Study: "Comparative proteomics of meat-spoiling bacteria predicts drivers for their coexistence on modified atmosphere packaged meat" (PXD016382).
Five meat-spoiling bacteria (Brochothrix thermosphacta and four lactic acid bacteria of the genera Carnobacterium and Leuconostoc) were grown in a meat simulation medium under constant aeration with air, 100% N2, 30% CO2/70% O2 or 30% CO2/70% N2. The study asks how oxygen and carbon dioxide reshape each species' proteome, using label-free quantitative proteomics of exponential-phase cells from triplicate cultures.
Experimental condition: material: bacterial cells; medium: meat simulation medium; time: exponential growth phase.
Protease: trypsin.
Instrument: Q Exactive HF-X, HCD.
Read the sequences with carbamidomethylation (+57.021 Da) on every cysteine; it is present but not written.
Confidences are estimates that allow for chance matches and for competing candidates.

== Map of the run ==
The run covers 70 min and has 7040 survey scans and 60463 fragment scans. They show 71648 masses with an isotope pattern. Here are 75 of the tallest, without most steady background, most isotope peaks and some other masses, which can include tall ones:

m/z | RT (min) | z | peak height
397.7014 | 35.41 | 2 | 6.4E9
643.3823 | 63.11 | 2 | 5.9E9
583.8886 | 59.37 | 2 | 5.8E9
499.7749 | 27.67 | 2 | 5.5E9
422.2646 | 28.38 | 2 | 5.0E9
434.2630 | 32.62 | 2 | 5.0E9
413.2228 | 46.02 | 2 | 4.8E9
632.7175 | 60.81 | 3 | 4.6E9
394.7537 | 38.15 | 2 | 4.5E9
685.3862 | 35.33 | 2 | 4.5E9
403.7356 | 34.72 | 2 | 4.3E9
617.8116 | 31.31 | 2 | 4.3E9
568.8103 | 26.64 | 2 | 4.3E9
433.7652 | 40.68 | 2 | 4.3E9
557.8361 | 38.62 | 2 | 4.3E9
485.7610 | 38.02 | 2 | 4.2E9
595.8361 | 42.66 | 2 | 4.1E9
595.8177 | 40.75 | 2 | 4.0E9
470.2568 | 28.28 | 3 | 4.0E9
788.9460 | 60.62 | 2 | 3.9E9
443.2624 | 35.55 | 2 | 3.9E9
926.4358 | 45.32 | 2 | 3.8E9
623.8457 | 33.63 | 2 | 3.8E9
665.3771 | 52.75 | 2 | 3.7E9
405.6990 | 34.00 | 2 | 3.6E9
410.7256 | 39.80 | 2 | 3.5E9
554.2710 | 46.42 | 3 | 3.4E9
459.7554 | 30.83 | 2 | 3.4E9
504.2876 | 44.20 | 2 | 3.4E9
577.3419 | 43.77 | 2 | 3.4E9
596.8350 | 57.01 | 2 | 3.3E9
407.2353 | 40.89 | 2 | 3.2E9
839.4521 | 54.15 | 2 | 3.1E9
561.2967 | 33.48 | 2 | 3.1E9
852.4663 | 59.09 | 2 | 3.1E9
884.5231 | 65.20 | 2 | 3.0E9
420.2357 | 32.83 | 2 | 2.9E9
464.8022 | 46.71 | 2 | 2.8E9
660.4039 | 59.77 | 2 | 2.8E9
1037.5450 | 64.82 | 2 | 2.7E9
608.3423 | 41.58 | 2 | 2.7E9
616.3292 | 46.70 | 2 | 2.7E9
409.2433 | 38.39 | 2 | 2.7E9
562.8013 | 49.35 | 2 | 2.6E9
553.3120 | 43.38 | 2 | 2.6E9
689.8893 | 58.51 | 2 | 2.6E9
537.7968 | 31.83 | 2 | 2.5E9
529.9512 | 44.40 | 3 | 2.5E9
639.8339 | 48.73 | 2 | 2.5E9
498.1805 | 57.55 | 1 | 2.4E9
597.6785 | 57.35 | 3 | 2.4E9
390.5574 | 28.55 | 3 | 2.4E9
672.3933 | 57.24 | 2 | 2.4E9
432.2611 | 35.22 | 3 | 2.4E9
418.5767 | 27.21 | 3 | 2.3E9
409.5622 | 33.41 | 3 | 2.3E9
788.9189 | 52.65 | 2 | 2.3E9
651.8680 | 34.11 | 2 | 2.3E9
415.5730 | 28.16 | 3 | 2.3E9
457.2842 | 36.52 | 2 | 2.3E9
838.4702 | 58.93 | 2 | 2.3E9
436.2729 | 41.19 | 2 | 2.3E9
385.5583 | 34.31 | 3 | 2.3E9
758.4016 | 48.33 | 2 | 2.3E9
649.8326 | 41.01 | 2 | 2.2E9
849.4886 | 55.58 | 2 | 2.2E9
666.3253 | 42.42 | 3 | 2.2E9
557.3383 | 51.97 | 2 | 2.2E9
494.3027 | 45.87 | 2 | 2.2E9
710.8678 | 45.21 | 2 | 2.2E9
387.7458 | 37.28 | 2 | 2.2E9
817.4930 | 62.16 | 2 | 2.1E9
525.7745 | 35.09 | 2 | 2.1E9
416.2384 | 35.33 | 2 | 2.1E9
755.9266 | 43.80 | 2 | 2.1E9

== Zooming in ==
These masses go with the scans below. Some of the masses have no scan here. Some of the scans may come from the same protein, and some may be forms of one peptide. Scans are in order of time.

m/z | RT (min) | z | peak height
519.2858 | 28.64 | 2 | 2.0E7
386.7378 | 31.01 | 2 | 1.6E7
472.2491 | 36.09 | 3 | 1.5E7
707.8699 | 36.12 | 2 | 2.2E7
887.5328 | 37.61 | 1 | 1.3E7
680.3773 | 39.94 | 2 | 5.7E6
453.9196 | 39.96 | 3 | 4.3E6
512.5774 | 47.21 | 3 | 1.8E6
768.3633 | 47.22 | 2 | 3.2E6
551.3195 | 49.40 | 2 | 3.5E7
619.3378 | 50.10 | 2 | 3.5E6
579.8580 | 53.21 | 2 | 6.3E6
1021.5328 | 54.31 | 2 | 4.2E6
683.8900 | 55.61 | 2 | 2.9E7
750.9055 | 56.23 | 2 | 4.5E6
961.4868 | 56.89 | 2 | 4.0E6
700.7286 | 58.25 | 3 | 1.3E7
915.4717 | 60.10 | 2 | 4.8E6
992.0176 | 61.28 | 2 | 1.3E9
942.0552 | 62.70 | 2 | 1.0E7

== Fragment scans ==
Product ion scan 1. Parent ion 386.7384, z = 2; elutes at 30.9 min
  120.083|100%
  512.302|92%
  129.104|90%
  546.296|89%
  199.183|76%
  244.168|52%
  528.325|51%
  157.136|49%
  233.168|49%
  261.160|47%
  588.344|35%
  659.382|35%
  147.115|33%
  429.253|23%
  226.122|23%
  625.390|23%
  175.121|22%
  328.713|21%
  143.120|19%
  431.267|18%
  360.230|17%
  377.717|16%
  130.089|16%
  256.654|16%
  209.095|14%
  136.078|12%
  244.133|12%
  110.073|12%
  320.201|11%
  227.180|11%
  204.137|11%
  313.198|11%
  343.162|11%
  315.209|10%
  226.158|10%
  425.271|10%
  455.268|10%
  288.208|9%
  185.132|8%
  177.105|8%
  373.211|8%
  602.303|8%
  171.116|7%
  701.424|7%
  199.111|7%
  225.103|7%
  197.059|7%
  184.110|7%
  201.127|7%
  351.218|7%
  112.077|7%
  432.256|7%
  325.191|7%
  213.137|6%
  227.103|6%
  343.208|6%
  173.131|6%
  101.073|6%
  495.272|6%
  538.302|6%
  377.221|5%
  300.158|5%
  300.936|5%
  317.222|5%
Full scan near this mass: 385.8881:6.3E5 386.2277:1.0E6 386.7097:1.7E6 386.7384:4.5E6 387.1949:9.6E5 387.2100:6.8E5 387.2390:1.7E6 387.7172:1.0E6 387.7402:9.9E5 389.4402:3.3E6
Best match: IIDAVGGK (confidence 99%)
Assigned peaks:
y1-18 129.104
y1-17 130.089
y1 147.115
a2 199.183
y2 204.137
b2 227.180
y3-17 244.133
y3 261.160
int IDA 300.158
y4 360.230
y5 431.267
y6 546.296
y7 659.382

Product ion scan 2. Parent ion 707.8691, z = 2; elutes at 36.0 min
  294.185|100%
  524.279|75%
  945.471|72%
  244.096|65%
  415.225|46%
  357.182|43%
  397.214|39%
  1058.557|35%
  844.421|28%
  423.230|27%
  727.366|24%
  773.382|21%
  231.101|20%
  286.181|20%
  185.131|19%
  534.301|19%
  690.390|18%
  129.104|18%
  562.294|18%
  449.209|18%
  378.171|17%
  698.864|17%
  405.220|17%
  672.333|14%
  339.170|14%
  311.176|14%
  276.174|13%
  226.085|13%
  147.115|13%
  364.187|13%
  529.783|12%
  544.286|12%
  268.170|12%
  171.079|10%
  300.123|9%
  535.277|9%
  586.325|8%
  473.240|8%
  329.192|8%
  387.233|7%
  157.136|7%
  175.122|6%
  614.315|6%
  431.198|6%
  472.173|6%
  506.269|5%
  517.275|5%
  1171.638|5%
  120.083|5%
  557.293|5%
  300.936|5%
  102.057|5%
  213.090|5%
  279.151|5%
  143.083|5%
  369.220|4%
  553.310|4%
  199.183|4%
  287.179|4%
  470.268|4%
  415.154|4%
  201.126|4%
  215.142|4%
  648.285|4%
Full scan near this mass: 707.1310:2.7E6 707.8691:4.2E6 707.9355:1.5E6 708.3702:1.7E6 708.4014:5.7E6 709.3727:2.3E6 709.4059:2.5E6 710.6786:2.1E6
Best match: ENIITATHCVTR (confidence 99%)
Assigned peaks:
a1 102.057
y1 175.122
b2-18 226.085
b2 244.096
int ITA-18 268.170
y2 276.174
int ITA 286.181
b3-18 339.170
b3 357.182
b4 470.268
y8^2+ 473.240
y9^2+ 529.783
y4 535.277
b5-18 553.310
y10^2+ 586.325
y5 672.333
prec-18^2+ 698.864
y6 773.382
y7 844.421
y8 945.471
y9 1058.557
y10 1171.638

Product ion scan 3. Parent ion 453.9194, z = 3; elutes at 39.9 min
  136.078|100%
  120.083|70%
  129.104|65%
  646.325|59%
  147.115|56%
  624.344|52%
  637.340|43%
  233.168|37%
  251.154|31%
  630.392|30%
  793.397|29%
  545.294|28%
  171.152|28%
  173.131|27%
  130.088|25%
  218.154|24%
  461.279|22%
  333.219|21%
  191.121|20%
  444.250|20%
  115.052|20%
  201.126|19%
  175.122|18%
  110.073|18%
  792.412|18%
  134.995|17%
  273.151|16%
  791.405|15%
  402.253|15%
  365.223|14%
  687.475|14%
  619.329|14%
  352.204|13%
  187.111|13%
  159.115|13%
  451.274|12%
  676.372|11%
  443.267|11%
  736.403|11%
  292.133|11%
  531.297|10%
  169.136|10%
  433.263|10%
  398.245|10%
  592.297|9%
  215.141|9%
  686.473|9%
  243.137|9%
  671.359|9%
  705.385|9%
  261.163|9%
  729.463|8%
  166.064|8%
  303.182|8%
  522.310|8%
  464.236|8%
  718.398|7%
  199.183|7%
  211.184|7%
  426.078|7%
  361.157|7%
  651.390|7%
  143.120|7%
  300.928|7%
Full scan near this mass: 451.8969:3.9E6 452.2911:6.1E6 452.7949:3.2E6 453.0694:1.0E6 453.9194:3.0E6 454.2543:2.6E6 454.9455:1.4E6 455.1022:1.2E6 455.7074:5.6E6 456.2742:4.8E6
Best match: IHTVADVYQSVK (confidence 99%)
Assigned peaks:
immonium H 110.073
y1-18 129.104
y1-17 130.088
immonium Y 136.078
y1 147.115
b2 251.154
y3 333.219
b3 352.204
b4-18 433.263
y4-18 443.267
y4-17 444.250
b4 451.274
y4 461.279
b5 522.310
b6-18 619.329
y5 624.344
b6 637.340
b7-18 718.398
b7 736.403

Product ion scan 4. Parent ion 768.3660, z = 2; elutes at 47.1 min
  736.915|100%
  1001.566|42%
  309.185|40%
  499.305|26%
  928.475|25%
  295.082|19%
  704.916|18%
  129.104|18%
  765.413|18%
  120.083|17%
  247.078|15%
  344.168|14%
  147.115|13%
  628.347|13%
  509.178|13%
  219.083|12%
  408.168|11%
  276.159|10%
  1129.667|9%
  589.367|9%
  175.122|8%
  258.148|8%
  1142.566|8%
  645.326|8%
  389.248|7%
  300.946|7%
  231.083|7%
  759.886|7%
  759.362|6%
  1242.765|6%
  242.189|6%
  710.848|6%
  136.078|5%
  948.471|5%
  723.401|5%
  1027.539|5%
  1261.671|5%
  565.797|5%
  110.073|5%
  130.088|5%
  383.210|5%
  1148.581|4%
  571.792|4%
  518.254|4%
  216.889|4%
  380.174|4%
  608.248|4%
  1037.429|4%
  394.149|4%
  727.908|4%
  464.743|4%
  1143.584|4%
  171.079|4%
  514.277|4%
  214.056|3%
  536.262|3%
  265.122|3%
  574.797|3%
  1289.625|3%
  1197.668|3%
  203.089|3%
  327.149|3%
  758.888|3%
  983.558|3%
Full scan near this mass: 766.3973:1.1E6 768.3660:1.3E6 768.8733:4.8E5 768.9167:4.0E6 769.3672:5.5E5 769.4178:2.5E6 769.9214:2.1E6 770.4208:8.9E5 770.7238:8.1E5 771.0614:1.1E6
Best match: DMFDVYHEPINR (confidence 99%)
Assigned peaks:
immonium H 110.073
immonium F 120.083
immonium Y 136.078
y1 175.122
a2 219.083
b2 247.078
y6^2+ 383.210
b3 394.149
y7^2+ 464.743
y4 499.305
b4 509.178
y8^2+ 514.277
y9^2+ 571.792
b5 608.248
y5 628.347
y10^2+ 645.326
y11^2+ 710.848
prec-18^2+ 759.362
y6 765.413
y7 928.475
y8 1027.539
b8 1037.429
y9 1142.566
Likely co-fragmented peptide: M[Oxidation]M[Oxidation]IKPSIDSLLEK, 2+, precursor 768.92. Ions: y1 147.115, y2 276.159, b2 295.082, y3 389.248, b3 408.168, b4 536.262, y5 589.367, b8 948.471, y9 1001.566, y10 1129.667, b10 1148.581, b11 1261.671

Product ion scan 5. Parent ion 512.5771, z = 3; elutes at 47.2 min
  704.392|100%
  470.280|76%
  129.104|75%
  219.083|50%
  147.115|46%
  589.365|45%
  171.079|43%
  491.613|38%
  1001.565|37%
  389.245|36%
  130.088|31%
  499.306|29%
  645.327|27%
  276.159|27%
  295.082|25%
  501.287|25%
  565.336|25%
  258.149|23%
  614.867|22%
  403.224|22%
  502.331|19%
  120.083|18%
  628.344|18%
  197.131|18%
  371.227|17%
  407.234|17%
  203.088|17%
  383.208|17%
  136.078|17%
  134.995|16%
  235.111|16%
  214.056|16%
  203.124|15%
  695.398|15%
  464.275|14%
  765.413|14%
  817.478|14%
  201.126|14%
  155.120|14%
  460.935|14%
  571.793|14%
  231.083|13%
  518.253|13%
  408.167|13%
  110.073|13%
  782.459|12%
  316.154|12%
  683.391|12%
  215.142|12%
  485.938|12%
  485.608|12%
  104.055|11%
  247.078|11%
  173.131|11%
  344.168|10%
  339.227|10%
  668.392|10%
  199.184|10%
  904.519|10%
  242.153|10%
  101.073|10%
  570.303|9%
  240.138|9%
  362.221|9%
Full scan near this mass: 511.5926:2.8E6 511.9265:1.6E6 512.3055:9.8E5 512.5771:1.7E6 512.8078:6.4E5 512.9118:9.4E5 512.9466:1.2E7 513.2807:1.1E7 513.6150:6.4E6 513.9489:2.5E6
The same neutral mass as scan 4, in a different charge state and at about the same time. Recurring here: that scan's b2, y4, y5, y6, y6^2+, y9^2+ and y10^2+.
Best match: DMFDVYHEPINR (confidence 90%)
Assigned peaks:
immonium M 104.055
immonium H 110.073
immonium F 120.083
immonium Y 136.078
a2 219.083
b2 247.078
y6^2+ 383.208
y4 499.306
y9^2+ 571.793
y5 628.344
y10^2+ 645.327
y6 765.413
Likely co-fragmented peptide: M[Oxidation]M[Oxidation]IKPSIDSLLEK, 3+, precursor 512.95. Ions: y1 147.115, y2 276.159, b2 295.082, y3 389.245, b3 408.167, y4 502.331, y5 589.365, y6 704.392, y7 817.478, y9 1001.565

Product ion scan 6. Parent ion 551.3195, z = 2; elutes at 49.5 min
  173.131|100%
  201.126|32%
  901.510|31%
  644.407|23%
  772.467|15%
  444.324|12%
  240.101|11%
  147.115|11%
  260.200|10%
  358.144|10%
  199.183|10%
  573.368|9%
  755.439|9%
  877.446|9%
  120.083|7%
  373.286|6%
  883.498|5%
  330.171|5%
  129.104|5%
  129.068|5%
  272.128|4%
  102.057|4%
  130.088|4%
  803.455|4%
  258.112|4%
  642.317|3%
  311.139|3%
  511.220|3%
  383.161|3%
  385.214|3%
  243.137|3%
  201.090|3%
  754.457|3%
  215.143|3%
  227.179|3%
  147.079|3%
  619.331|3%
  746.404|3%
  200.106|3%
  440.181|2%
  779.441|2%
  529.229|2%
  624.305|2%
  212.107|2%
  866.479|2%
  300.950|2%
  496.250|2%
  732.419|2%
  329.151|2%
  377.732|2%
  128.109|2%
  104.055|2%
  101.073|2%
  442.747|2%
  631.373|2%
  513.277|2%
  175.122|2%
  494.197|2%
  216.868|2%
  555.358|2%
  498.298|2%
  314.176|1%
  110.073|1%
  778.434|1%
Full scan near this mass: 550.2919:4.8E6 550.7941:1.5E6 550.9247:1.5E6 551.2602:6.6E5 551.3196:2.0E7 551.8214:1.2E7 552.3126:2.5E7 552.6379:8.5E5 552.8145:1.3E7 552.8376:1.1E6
Best match: SLEQAEALLK (confidence 99%)
Assigned peaks:
immonium Q 101.073
immonium E 102.057
y1-18 129.104
y1-17 130.088
y1 147.115
a2 173.131
int LL-28 199.183
int QA 200.106
int AE 201.090
b2 201.126
int LE-28 215.143
int LL 227.179
int EQ-18 240.101
int LE 243.137
int EQ 258.112
y2 260.200
int AEA 272.128
int EQA-18 311.139
int EAL 314.176
int EQA 329.151
b3 330.171
y3 373.286
y7-18^2+ 377.732
int AEAL 385.214
y8-17^2+ 442.747
y4 444.324
y5-18 555.358
y5 573.368
y6 644.407
y7-18 754.457
y7-17 755.439
y7 772.467
y8-18 883.498
y8 901.510

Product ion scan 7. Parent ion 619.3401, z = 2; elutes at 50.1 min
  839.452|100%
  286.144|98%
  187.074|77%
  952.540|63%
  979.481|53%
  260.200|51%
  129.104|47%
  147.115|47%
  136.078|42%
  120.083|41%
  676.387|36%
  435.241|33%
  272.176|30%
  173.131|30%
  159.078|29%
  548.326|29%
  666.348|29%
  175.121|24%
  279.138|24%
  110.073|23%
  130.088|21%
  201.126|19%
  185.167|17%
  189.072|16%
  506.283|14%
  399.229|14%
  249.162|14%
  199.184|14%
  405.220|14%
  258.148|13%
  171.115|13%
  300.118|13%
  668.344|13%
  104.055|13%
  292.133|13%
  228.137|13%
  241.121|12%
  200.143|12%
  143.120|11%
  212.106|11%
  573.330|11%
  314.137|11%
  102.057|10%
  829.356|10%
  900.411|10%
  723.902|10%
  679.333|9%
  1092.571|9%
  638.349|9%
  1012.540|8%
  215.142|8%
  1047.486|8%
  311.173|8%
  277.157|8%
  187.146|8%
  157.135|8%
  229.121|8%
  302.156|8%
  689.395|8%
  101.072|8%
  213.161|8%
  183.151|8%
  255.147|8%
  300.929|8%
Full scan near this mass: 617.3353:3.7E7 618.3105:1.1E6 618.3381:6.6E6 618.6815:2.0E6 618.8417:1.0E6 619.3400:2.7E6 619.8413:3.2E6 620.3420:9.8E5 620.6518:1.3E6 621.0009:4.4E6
Best match: DAVIYQIYPR (confidence 99%)
Assigned peaks:
immonium Q 101.072
immonium Y 136.078
int AV-28 143.120
a2 159.078
int AV 171.115
y1 175.121
int VI-28 185.167
b2 187.074
int VI 213.161
int IY-28 249.162
y2-17 255.147
a3 258.148
y2 272.176
int IY 277.157
b3 286.144
int YQ 292.133
b4 399.229
int IYQ 405.220
y3 435.241
y4 548.326
y5 676.387
y6 839.452
y7 952.540

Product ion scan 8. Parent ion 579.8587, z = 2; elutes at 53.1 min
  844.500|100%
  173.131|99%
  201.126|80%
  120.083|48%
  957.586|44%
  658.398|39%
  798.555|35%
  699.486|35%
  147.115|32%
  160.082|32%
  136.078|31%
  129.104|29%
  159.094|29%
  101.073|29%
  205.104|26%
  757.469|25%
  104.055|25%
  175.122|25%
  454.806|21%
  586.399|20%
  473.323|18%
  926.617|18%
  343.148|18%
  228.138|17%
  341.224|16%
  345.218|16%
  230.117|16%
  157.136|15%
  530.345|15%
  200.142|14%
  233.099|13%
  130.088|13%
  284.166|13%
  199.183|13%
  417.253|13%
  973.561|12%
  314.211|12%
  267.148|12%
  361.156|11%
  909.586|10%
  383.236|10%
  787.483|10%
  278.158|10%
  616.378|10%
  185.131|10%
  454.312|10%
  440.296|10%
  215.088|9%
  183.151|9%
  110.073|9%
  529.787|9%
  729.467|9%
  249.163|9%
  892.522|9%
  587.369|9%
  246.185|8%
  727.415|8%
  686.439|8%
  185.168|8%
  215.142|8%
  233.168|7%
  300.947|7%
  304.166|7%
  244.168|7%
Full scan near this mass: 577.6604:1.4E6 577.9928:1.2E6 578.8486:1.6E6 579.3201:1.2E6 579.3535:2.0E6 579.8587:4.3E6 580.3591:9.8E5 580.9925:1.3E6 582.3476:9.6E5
Best match: MTQVLINIVK (confidence 99%)
Assigned peaks:
immonium Q 101.073
immonium M 104.055
y1-18 129.104
y1-17 130.088
y1 147.115
a2 205.104
b2-18 215.088
b2 233.099
y2 246.185
int QVL 341.224
b3-18 343.148
b3 361.156
int VLIN 440.296
int QVLI 454.312
y5 586.399
y6 699.486
y7 798.555
y8-17 909.586
y8 926.617

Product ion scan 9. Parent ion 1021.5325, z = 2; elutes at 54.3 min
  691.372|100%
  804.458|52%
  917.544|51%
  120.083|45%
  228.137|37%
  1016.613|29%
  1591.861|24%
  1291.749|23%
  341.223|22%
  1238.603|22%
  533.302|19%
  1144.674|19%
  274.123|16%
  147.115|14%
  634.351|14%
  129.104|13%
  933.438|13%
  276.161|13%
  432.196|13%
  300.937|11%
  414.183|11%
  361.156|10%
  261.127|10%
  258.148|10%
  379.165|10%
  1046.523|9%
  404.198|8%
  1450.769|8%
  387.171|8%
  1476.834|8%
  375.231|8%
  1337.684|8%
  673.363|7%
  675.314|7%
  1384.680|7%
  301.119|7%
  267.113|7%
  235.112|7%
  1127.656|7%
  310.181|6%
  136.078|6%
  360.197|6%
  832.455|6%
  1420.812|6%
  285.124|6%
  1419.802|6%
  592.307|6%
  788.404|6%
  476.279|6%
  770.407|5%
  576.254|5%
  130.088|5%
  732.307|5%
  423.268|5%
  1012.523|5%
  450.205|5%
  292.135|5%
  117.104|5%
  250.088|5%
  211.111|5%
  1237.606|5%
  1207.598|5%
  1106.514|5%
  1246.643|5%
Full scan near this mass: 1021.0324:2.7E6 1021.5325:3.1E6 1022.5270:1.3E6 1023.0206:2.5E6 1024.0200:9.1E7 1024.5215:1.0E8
Best match: GSFSAN[Deamidated]GQFQVIIGTGTVEK isolated at M+1 (confidence 90%)
Assigned peaks:
immonium F 120.083
y1-18 129.104
y1-17 130.088
y1 147.115
int QV 228.137
int SF 235.112
y2-18 258.148
b3-18 274.123
y2 276.161
b3 292.135
int N[Deamidated]GQ 301.119
int QVI 341.223
b4-18 361.156
y3 375.231
b4 379.165
int QFQ 404.198
b5-18 432.196
b5 450.205
y4 476.279
y5 533.302
y6 634.351
y7-18 673.363
y7 691.372
b8-18 732.307
y8 804.458
y9 917.544
prec-17^2+ 1012.523
y10 1016.613
b11-18 1106.514
y11-17 1127.656
y11 1144.674
b12 1237.606
b12 iso1 1238.603
y12 1291.749
y13 1419.802
y13 iso1 1420.812
y14 1476.834
y15 1591.861

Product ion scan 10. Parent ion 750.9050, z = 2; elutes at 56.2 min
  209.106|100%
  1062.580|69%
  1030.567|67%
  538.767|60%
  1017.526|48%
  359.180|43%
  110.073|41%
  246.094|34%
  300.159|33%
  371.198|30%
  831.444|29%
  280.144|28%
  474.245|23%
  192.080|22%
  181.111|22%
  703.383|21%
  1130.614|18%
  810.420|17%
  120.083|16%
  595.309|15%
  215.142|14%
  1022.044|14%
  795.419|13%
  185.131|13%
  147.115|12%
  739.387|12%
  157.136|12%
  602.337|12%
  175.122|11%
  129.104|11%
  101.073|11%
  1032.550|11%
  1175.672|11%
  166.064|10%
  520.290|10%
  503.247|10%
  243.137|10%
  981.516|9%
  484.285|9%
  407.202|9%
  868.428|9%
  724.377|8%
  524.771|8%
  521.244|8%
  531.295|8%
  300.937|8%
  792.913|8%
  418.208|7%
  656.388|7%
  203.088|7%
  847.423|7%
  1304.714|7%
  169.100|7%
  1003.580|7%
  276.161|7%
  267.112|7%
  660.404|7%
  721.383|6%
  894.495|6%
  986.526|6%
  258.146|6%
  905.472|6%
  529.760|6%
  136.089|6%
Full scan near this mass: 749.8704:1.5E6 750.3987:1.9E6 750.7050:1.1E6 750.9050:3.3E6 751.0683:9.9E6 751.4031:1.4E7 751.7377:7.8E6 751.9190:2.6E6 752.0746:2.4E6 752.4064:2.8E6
Best match: ADLALWQTALNER (confidence 98%)
Assigned peaks:
immonium Q 101.073
y1 175.122
b3 300.159
b4 371.198
y3 418.208
b5 484.285
y4 531.295
y5 602.337
y6 703.383
y7 831.444
y8 1017.526
y9 1130.614

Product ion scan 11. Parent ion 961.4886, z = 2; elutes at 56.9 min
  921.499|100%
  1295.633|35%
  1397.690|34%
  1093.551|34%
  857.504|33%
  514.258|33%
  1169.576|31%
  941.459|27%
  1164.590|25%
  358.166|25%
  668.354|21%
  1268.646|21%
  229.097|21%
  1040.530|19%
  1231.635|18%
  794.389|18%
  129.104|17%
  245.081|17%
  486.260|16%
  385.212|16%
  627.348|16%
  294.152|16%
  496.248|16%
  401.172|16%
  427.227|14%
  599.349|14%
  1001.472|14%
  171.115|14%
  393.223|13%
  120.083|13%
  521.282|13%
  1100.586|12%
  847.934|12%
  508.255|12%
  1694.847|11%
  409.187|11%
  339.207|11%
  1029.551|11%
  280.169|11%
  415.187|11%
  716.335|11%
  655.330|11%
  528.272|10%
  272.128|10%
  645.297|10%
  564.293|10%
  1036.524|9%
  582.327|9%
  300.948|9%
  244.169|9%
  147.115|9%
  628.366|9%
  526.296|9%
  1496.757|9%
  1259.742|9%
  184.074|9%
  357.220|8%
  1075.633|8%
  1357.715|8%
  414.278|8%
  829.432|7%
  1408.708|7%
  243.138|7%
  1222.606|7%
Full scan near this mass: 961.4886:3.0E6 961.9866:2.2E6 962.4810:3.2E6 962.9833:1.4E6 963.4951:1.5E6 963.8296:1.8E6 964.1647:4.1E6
Best match: IGVDEIMAGDPGVFQVM[Oxidation]K (confidence 99%)
Assigned peaks:
immonium F 120.083
y1-18 129.104
y1 147.115
b2 171.115
int GVD 272.128
y2 294.152
a4 357.220
int DEI 358.166
b4 385.212
y3 393.223
int GVDE 401.172
a5 486.260
b5-18 496.248
b5 514.258
y4 521.282
a6 599.349
b6 627.348
y5 668.354
b8 829.432
y8-64 857.504
y8 921.499
b10 1001.472
y10-64 1029.551
y9 1036.524
y10 1093.551
y11-64 1100.586
y11 1164.590
y12-64 1231.635
y12 1295.633
y13 1408.708

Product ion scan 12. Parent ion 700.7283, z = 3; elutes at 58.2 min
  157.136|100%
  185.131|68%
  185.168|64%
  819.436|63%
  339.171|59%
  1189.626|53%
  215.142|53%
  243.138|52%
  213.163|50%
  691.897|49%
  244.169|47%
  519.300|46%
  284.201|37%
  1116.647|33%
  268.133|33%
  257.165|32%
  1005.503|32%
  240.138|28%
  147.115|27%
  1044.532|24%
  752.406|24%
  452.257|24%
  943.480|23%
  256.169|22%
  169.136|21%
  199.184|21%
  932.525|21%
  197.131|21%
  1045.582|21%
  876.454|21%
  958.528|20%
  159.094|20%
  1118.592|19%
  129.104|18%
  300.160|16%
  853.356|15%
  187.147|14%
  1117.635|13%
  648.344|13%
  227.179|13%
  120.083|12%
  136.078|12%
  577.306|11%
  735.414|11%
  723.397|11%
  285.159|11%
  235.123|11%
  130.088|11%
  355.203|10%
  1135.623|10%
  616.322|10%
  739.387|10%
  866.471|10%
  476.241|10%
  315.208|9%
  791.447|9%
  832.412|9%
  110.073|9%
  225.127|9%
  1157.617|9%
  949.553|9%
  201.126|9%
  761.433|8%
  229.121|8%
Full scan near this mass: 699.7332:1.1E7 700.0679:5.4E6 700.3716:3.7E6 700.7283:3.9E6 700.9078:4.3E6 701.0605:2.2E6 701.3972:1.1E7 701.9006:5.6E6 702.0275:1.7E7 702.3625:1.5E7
Best match: ALALDLPHYSAYSLIVEPK (confidence 90%)
Assigned peaks:
immonium H 110.073
y1-18 129.104
y1-17 130.088
immonium Y 136.078
y1 147.115
a2 157.136
b2 185.131
y2 244.169
b3 256.169
int ALD 300.160
y3-18 355.203
y13^2+ 752.406
y15^2+ 866.471
y17^2+ 958.528

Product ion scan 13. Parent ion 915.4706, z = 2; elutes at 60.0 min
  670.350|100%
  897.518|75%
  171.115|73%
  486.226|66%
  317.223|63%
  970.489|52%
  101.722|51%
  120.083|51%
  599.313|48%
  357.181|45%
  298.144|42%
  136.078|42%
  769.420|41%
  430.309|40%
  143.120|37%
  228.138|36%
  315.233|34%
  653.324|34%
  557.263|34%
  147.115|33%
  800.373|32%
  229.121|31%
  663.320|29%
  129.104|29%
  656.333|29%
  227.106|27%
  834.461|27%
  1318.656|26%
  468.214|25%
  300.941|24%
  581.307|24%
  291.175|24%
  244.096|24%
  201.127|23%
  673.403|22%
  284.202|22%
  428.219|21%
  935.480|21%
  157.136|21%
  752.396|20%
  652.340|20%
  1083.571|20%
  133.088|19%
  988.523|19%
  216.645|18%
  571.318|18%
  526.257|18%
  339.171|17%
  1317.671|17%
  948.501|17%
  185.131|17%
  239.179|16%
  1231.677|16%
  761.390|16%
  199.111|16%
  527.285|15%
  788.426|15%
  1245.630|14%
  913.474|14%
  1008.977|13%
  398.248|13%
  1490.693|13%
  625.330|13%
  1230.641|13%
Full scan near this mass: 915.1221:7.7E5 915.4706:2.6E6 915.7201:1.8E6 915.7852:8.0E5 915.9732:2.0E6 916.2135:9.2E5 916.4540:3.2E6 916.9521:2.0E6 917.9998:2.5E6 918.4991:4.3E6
Best match: no reliable match

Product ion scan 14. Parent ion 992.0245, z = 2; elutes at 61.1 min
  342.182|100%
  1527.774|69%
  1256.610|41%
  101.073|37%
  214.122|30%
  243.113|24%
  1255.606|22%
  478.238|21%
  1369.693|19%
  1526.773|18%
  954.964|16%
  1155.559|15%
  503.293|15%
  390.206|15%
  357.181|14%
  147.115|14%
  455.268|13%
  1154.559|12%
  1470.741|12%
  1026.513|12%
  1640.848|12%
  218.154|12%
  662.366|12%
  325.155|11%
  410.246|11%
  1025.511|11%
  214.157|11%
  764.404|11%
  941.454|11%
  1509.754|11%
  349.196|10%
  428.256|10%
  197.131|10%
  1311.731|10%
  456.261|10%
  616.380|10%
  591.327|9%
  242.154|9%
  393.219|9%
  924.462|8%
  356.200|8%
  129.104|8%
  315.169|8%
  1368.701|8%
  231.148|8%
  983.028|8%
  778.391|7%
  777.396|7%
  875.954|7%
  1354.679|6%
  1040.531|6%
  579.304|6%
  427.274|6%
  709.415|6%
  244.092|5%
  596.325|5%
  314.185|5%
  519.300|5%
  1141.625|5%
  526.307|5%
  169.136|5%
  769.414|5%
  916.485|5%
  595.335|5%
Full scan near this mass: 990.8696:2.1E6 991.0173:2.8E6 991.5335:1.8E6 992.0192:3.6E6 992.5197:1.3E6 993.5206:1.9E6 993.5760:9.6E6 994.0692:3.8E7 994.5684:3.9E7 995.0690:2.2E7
Best match: LAGDVPTWNLFGWHIEK (confidence 90%)
Assigned peaks:
y1-18 129.104
y1 147.115
a3 214.157
b3 242.154
b4 357.181
y4 526.307
y12^2+ 764.404
y6 769.414
y7 916.485
prec-18^2+ 983.028
Likely co-fragmented peptide: VNQIGTLTETFDAIEMAK, 2+, precursor 991.02. Ions: b2 214.122, y2 218.154, b3 342.182, y3 349.196, b4 455.268, y4 478.238, y5 591.327, y6 662.366, y7 777.396, y8 924.462, y9 1025.511, y10 1154.559, y11 1255.606, y12 1368.701, y14 1526.773

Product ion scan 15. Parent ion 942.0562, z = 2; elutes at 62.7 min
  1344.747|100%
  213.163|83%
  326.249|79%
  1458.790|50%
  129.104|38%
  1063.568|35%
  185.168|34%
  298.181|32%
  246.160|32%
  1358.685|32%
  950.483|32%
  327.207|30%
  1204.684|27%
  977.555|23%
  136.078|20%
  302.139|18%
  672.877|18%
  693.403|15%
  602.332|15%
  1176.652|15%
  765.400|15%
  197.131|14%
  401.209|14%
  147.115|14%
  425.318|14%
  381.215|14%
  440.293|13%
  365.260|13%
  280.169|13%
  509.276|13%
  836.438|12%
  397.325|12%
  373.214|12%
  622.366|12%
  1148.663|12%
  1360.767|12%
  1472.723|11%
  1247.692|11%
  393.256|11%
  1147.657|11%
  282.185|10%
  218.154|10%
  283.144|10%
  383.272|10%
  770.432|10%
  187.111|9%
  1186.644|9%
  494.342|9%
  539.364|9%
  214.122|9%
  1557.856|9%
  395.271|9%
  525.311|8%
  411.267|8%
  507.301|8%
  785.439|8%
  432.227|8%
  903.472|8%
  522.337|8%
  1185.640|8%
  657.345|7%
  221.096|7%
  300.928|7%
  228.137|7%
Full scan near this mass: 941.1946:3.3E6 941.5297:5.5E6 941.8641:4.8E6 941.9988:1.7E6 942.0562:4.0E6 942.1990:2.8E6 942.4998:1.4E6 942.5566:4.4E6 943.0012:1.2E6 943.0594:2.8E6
Best match: LVLVNPALLNAYGLADAR (confidence 99%)
Assigned peaks:
immonium Y 136.078
a2 185.168
b2 213.163
int VN 214.122
int YG 221.096
int LN 228.137
y2 246.160
int PAL 282.185
int NPA 283.144
b3 326.249
int LVN 327.207
int PALL 395.271
a4 397.325
b4 425.318
y4 432.227
b5-17 522.337
b5 539.364
y6 602.332
y13^2+ 672.877
y7 765.400
y15-18^2+ 770.432
y8 836.438
y9 950.483
y10 1063.568
y11 1176.652
y12 1247.692
y13 1344.747
y14 1458.790
y15 1557.856

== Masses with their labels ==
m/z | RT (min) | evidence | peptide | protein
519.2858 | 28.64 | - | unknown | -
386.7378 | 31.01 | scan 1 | IIDAVGGK | PTS trehalose transporter subunit IIBC (A0A1D2LGH0)
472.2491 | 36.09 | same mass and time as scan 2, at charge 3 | ENIITATHCVTR | PTS trehalose transporter subunit IIBC (A0A1D2LGH0)
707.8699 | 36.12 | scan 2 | ENIITATHCVTR | PTS trehalose transporter subunit IIBC (A0A1D2LGH0)
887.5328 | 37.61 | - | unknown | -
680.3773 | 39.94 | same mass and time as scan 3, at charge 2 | IHTVADVYQSVK | hemN
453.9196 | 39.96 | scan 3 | IHTVADVYQSVK | hemN
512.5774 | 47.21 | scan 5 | DMFDVYHEPINR | hemN
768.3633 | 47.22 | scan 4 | DMFDVYHEPINR | hemN
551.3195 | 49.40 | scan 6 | SLEQAEALLK | yrrN
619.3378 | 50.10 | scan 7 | DAVIYQIYPR | oligo-1,6-glucosidase (A0A1D2LUD0)
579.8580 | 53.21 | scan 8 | MTQVLINIVK | histidine kinase (A0A291KHN0)
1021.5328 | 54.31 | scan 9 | GSFSAN[Deamidated]GQFQVIIGTGTVEK isolated at M+1 | PTS trehalose transporter subunit IIBC (A0A1D2LGH0)
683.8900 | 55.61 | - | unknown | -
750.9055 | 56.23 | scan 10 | ADLALWQTALNER | oligo-1,6-glucosidase (A0A1D2LUD0)
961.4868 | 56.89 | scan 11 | IGVDEIMAGDPGVFQVM[Oxidation]K | yrrN
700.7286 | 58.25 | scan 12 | ALALDLPHYSAYSLIVEPK | hemN
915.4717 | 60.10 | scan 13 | unknown | -
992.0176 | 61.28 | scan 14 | LAGDVPTWNLFGWHIEK | PTS trehalose transporter subunit IIBC (A0A1D2LGH0)
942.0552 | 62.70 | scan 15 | LVLVNPALLNAYGLADAR | PTS trehalose transporter subunit IIBC (A0A1D2LGH0)

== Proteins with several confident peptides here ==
- Scans 1, 2, 9, 14 and 15: 5 peptides of PTS trehalose transporter subunit IIBC (CNY62_07265, A0A1D2LGH0). These scans cover residues 11-30, 54-73 and 195-229 of its 471 residues.
- Scans 3, 4, 5 and 12: 3 peptides of Heme chaperone HemW (hemN, A0A1D2LDX4). These scans cover residues 134-145, 178-196 and 333-344 of its 379 residues.
- Scans 6 and 11: 2 peptides of Peptidase U32 (yrrN, A0A1D2L7X8). These scans cover residues 10-19 and 85-102 of its 306 residues.
- Scans 7 and 10: 2 peptides of oligo-1,6-glucosidase (CNY62_01070, A0A1D2LUD0). These scans cover residues 6-15 and 306-318 of its 558 residues.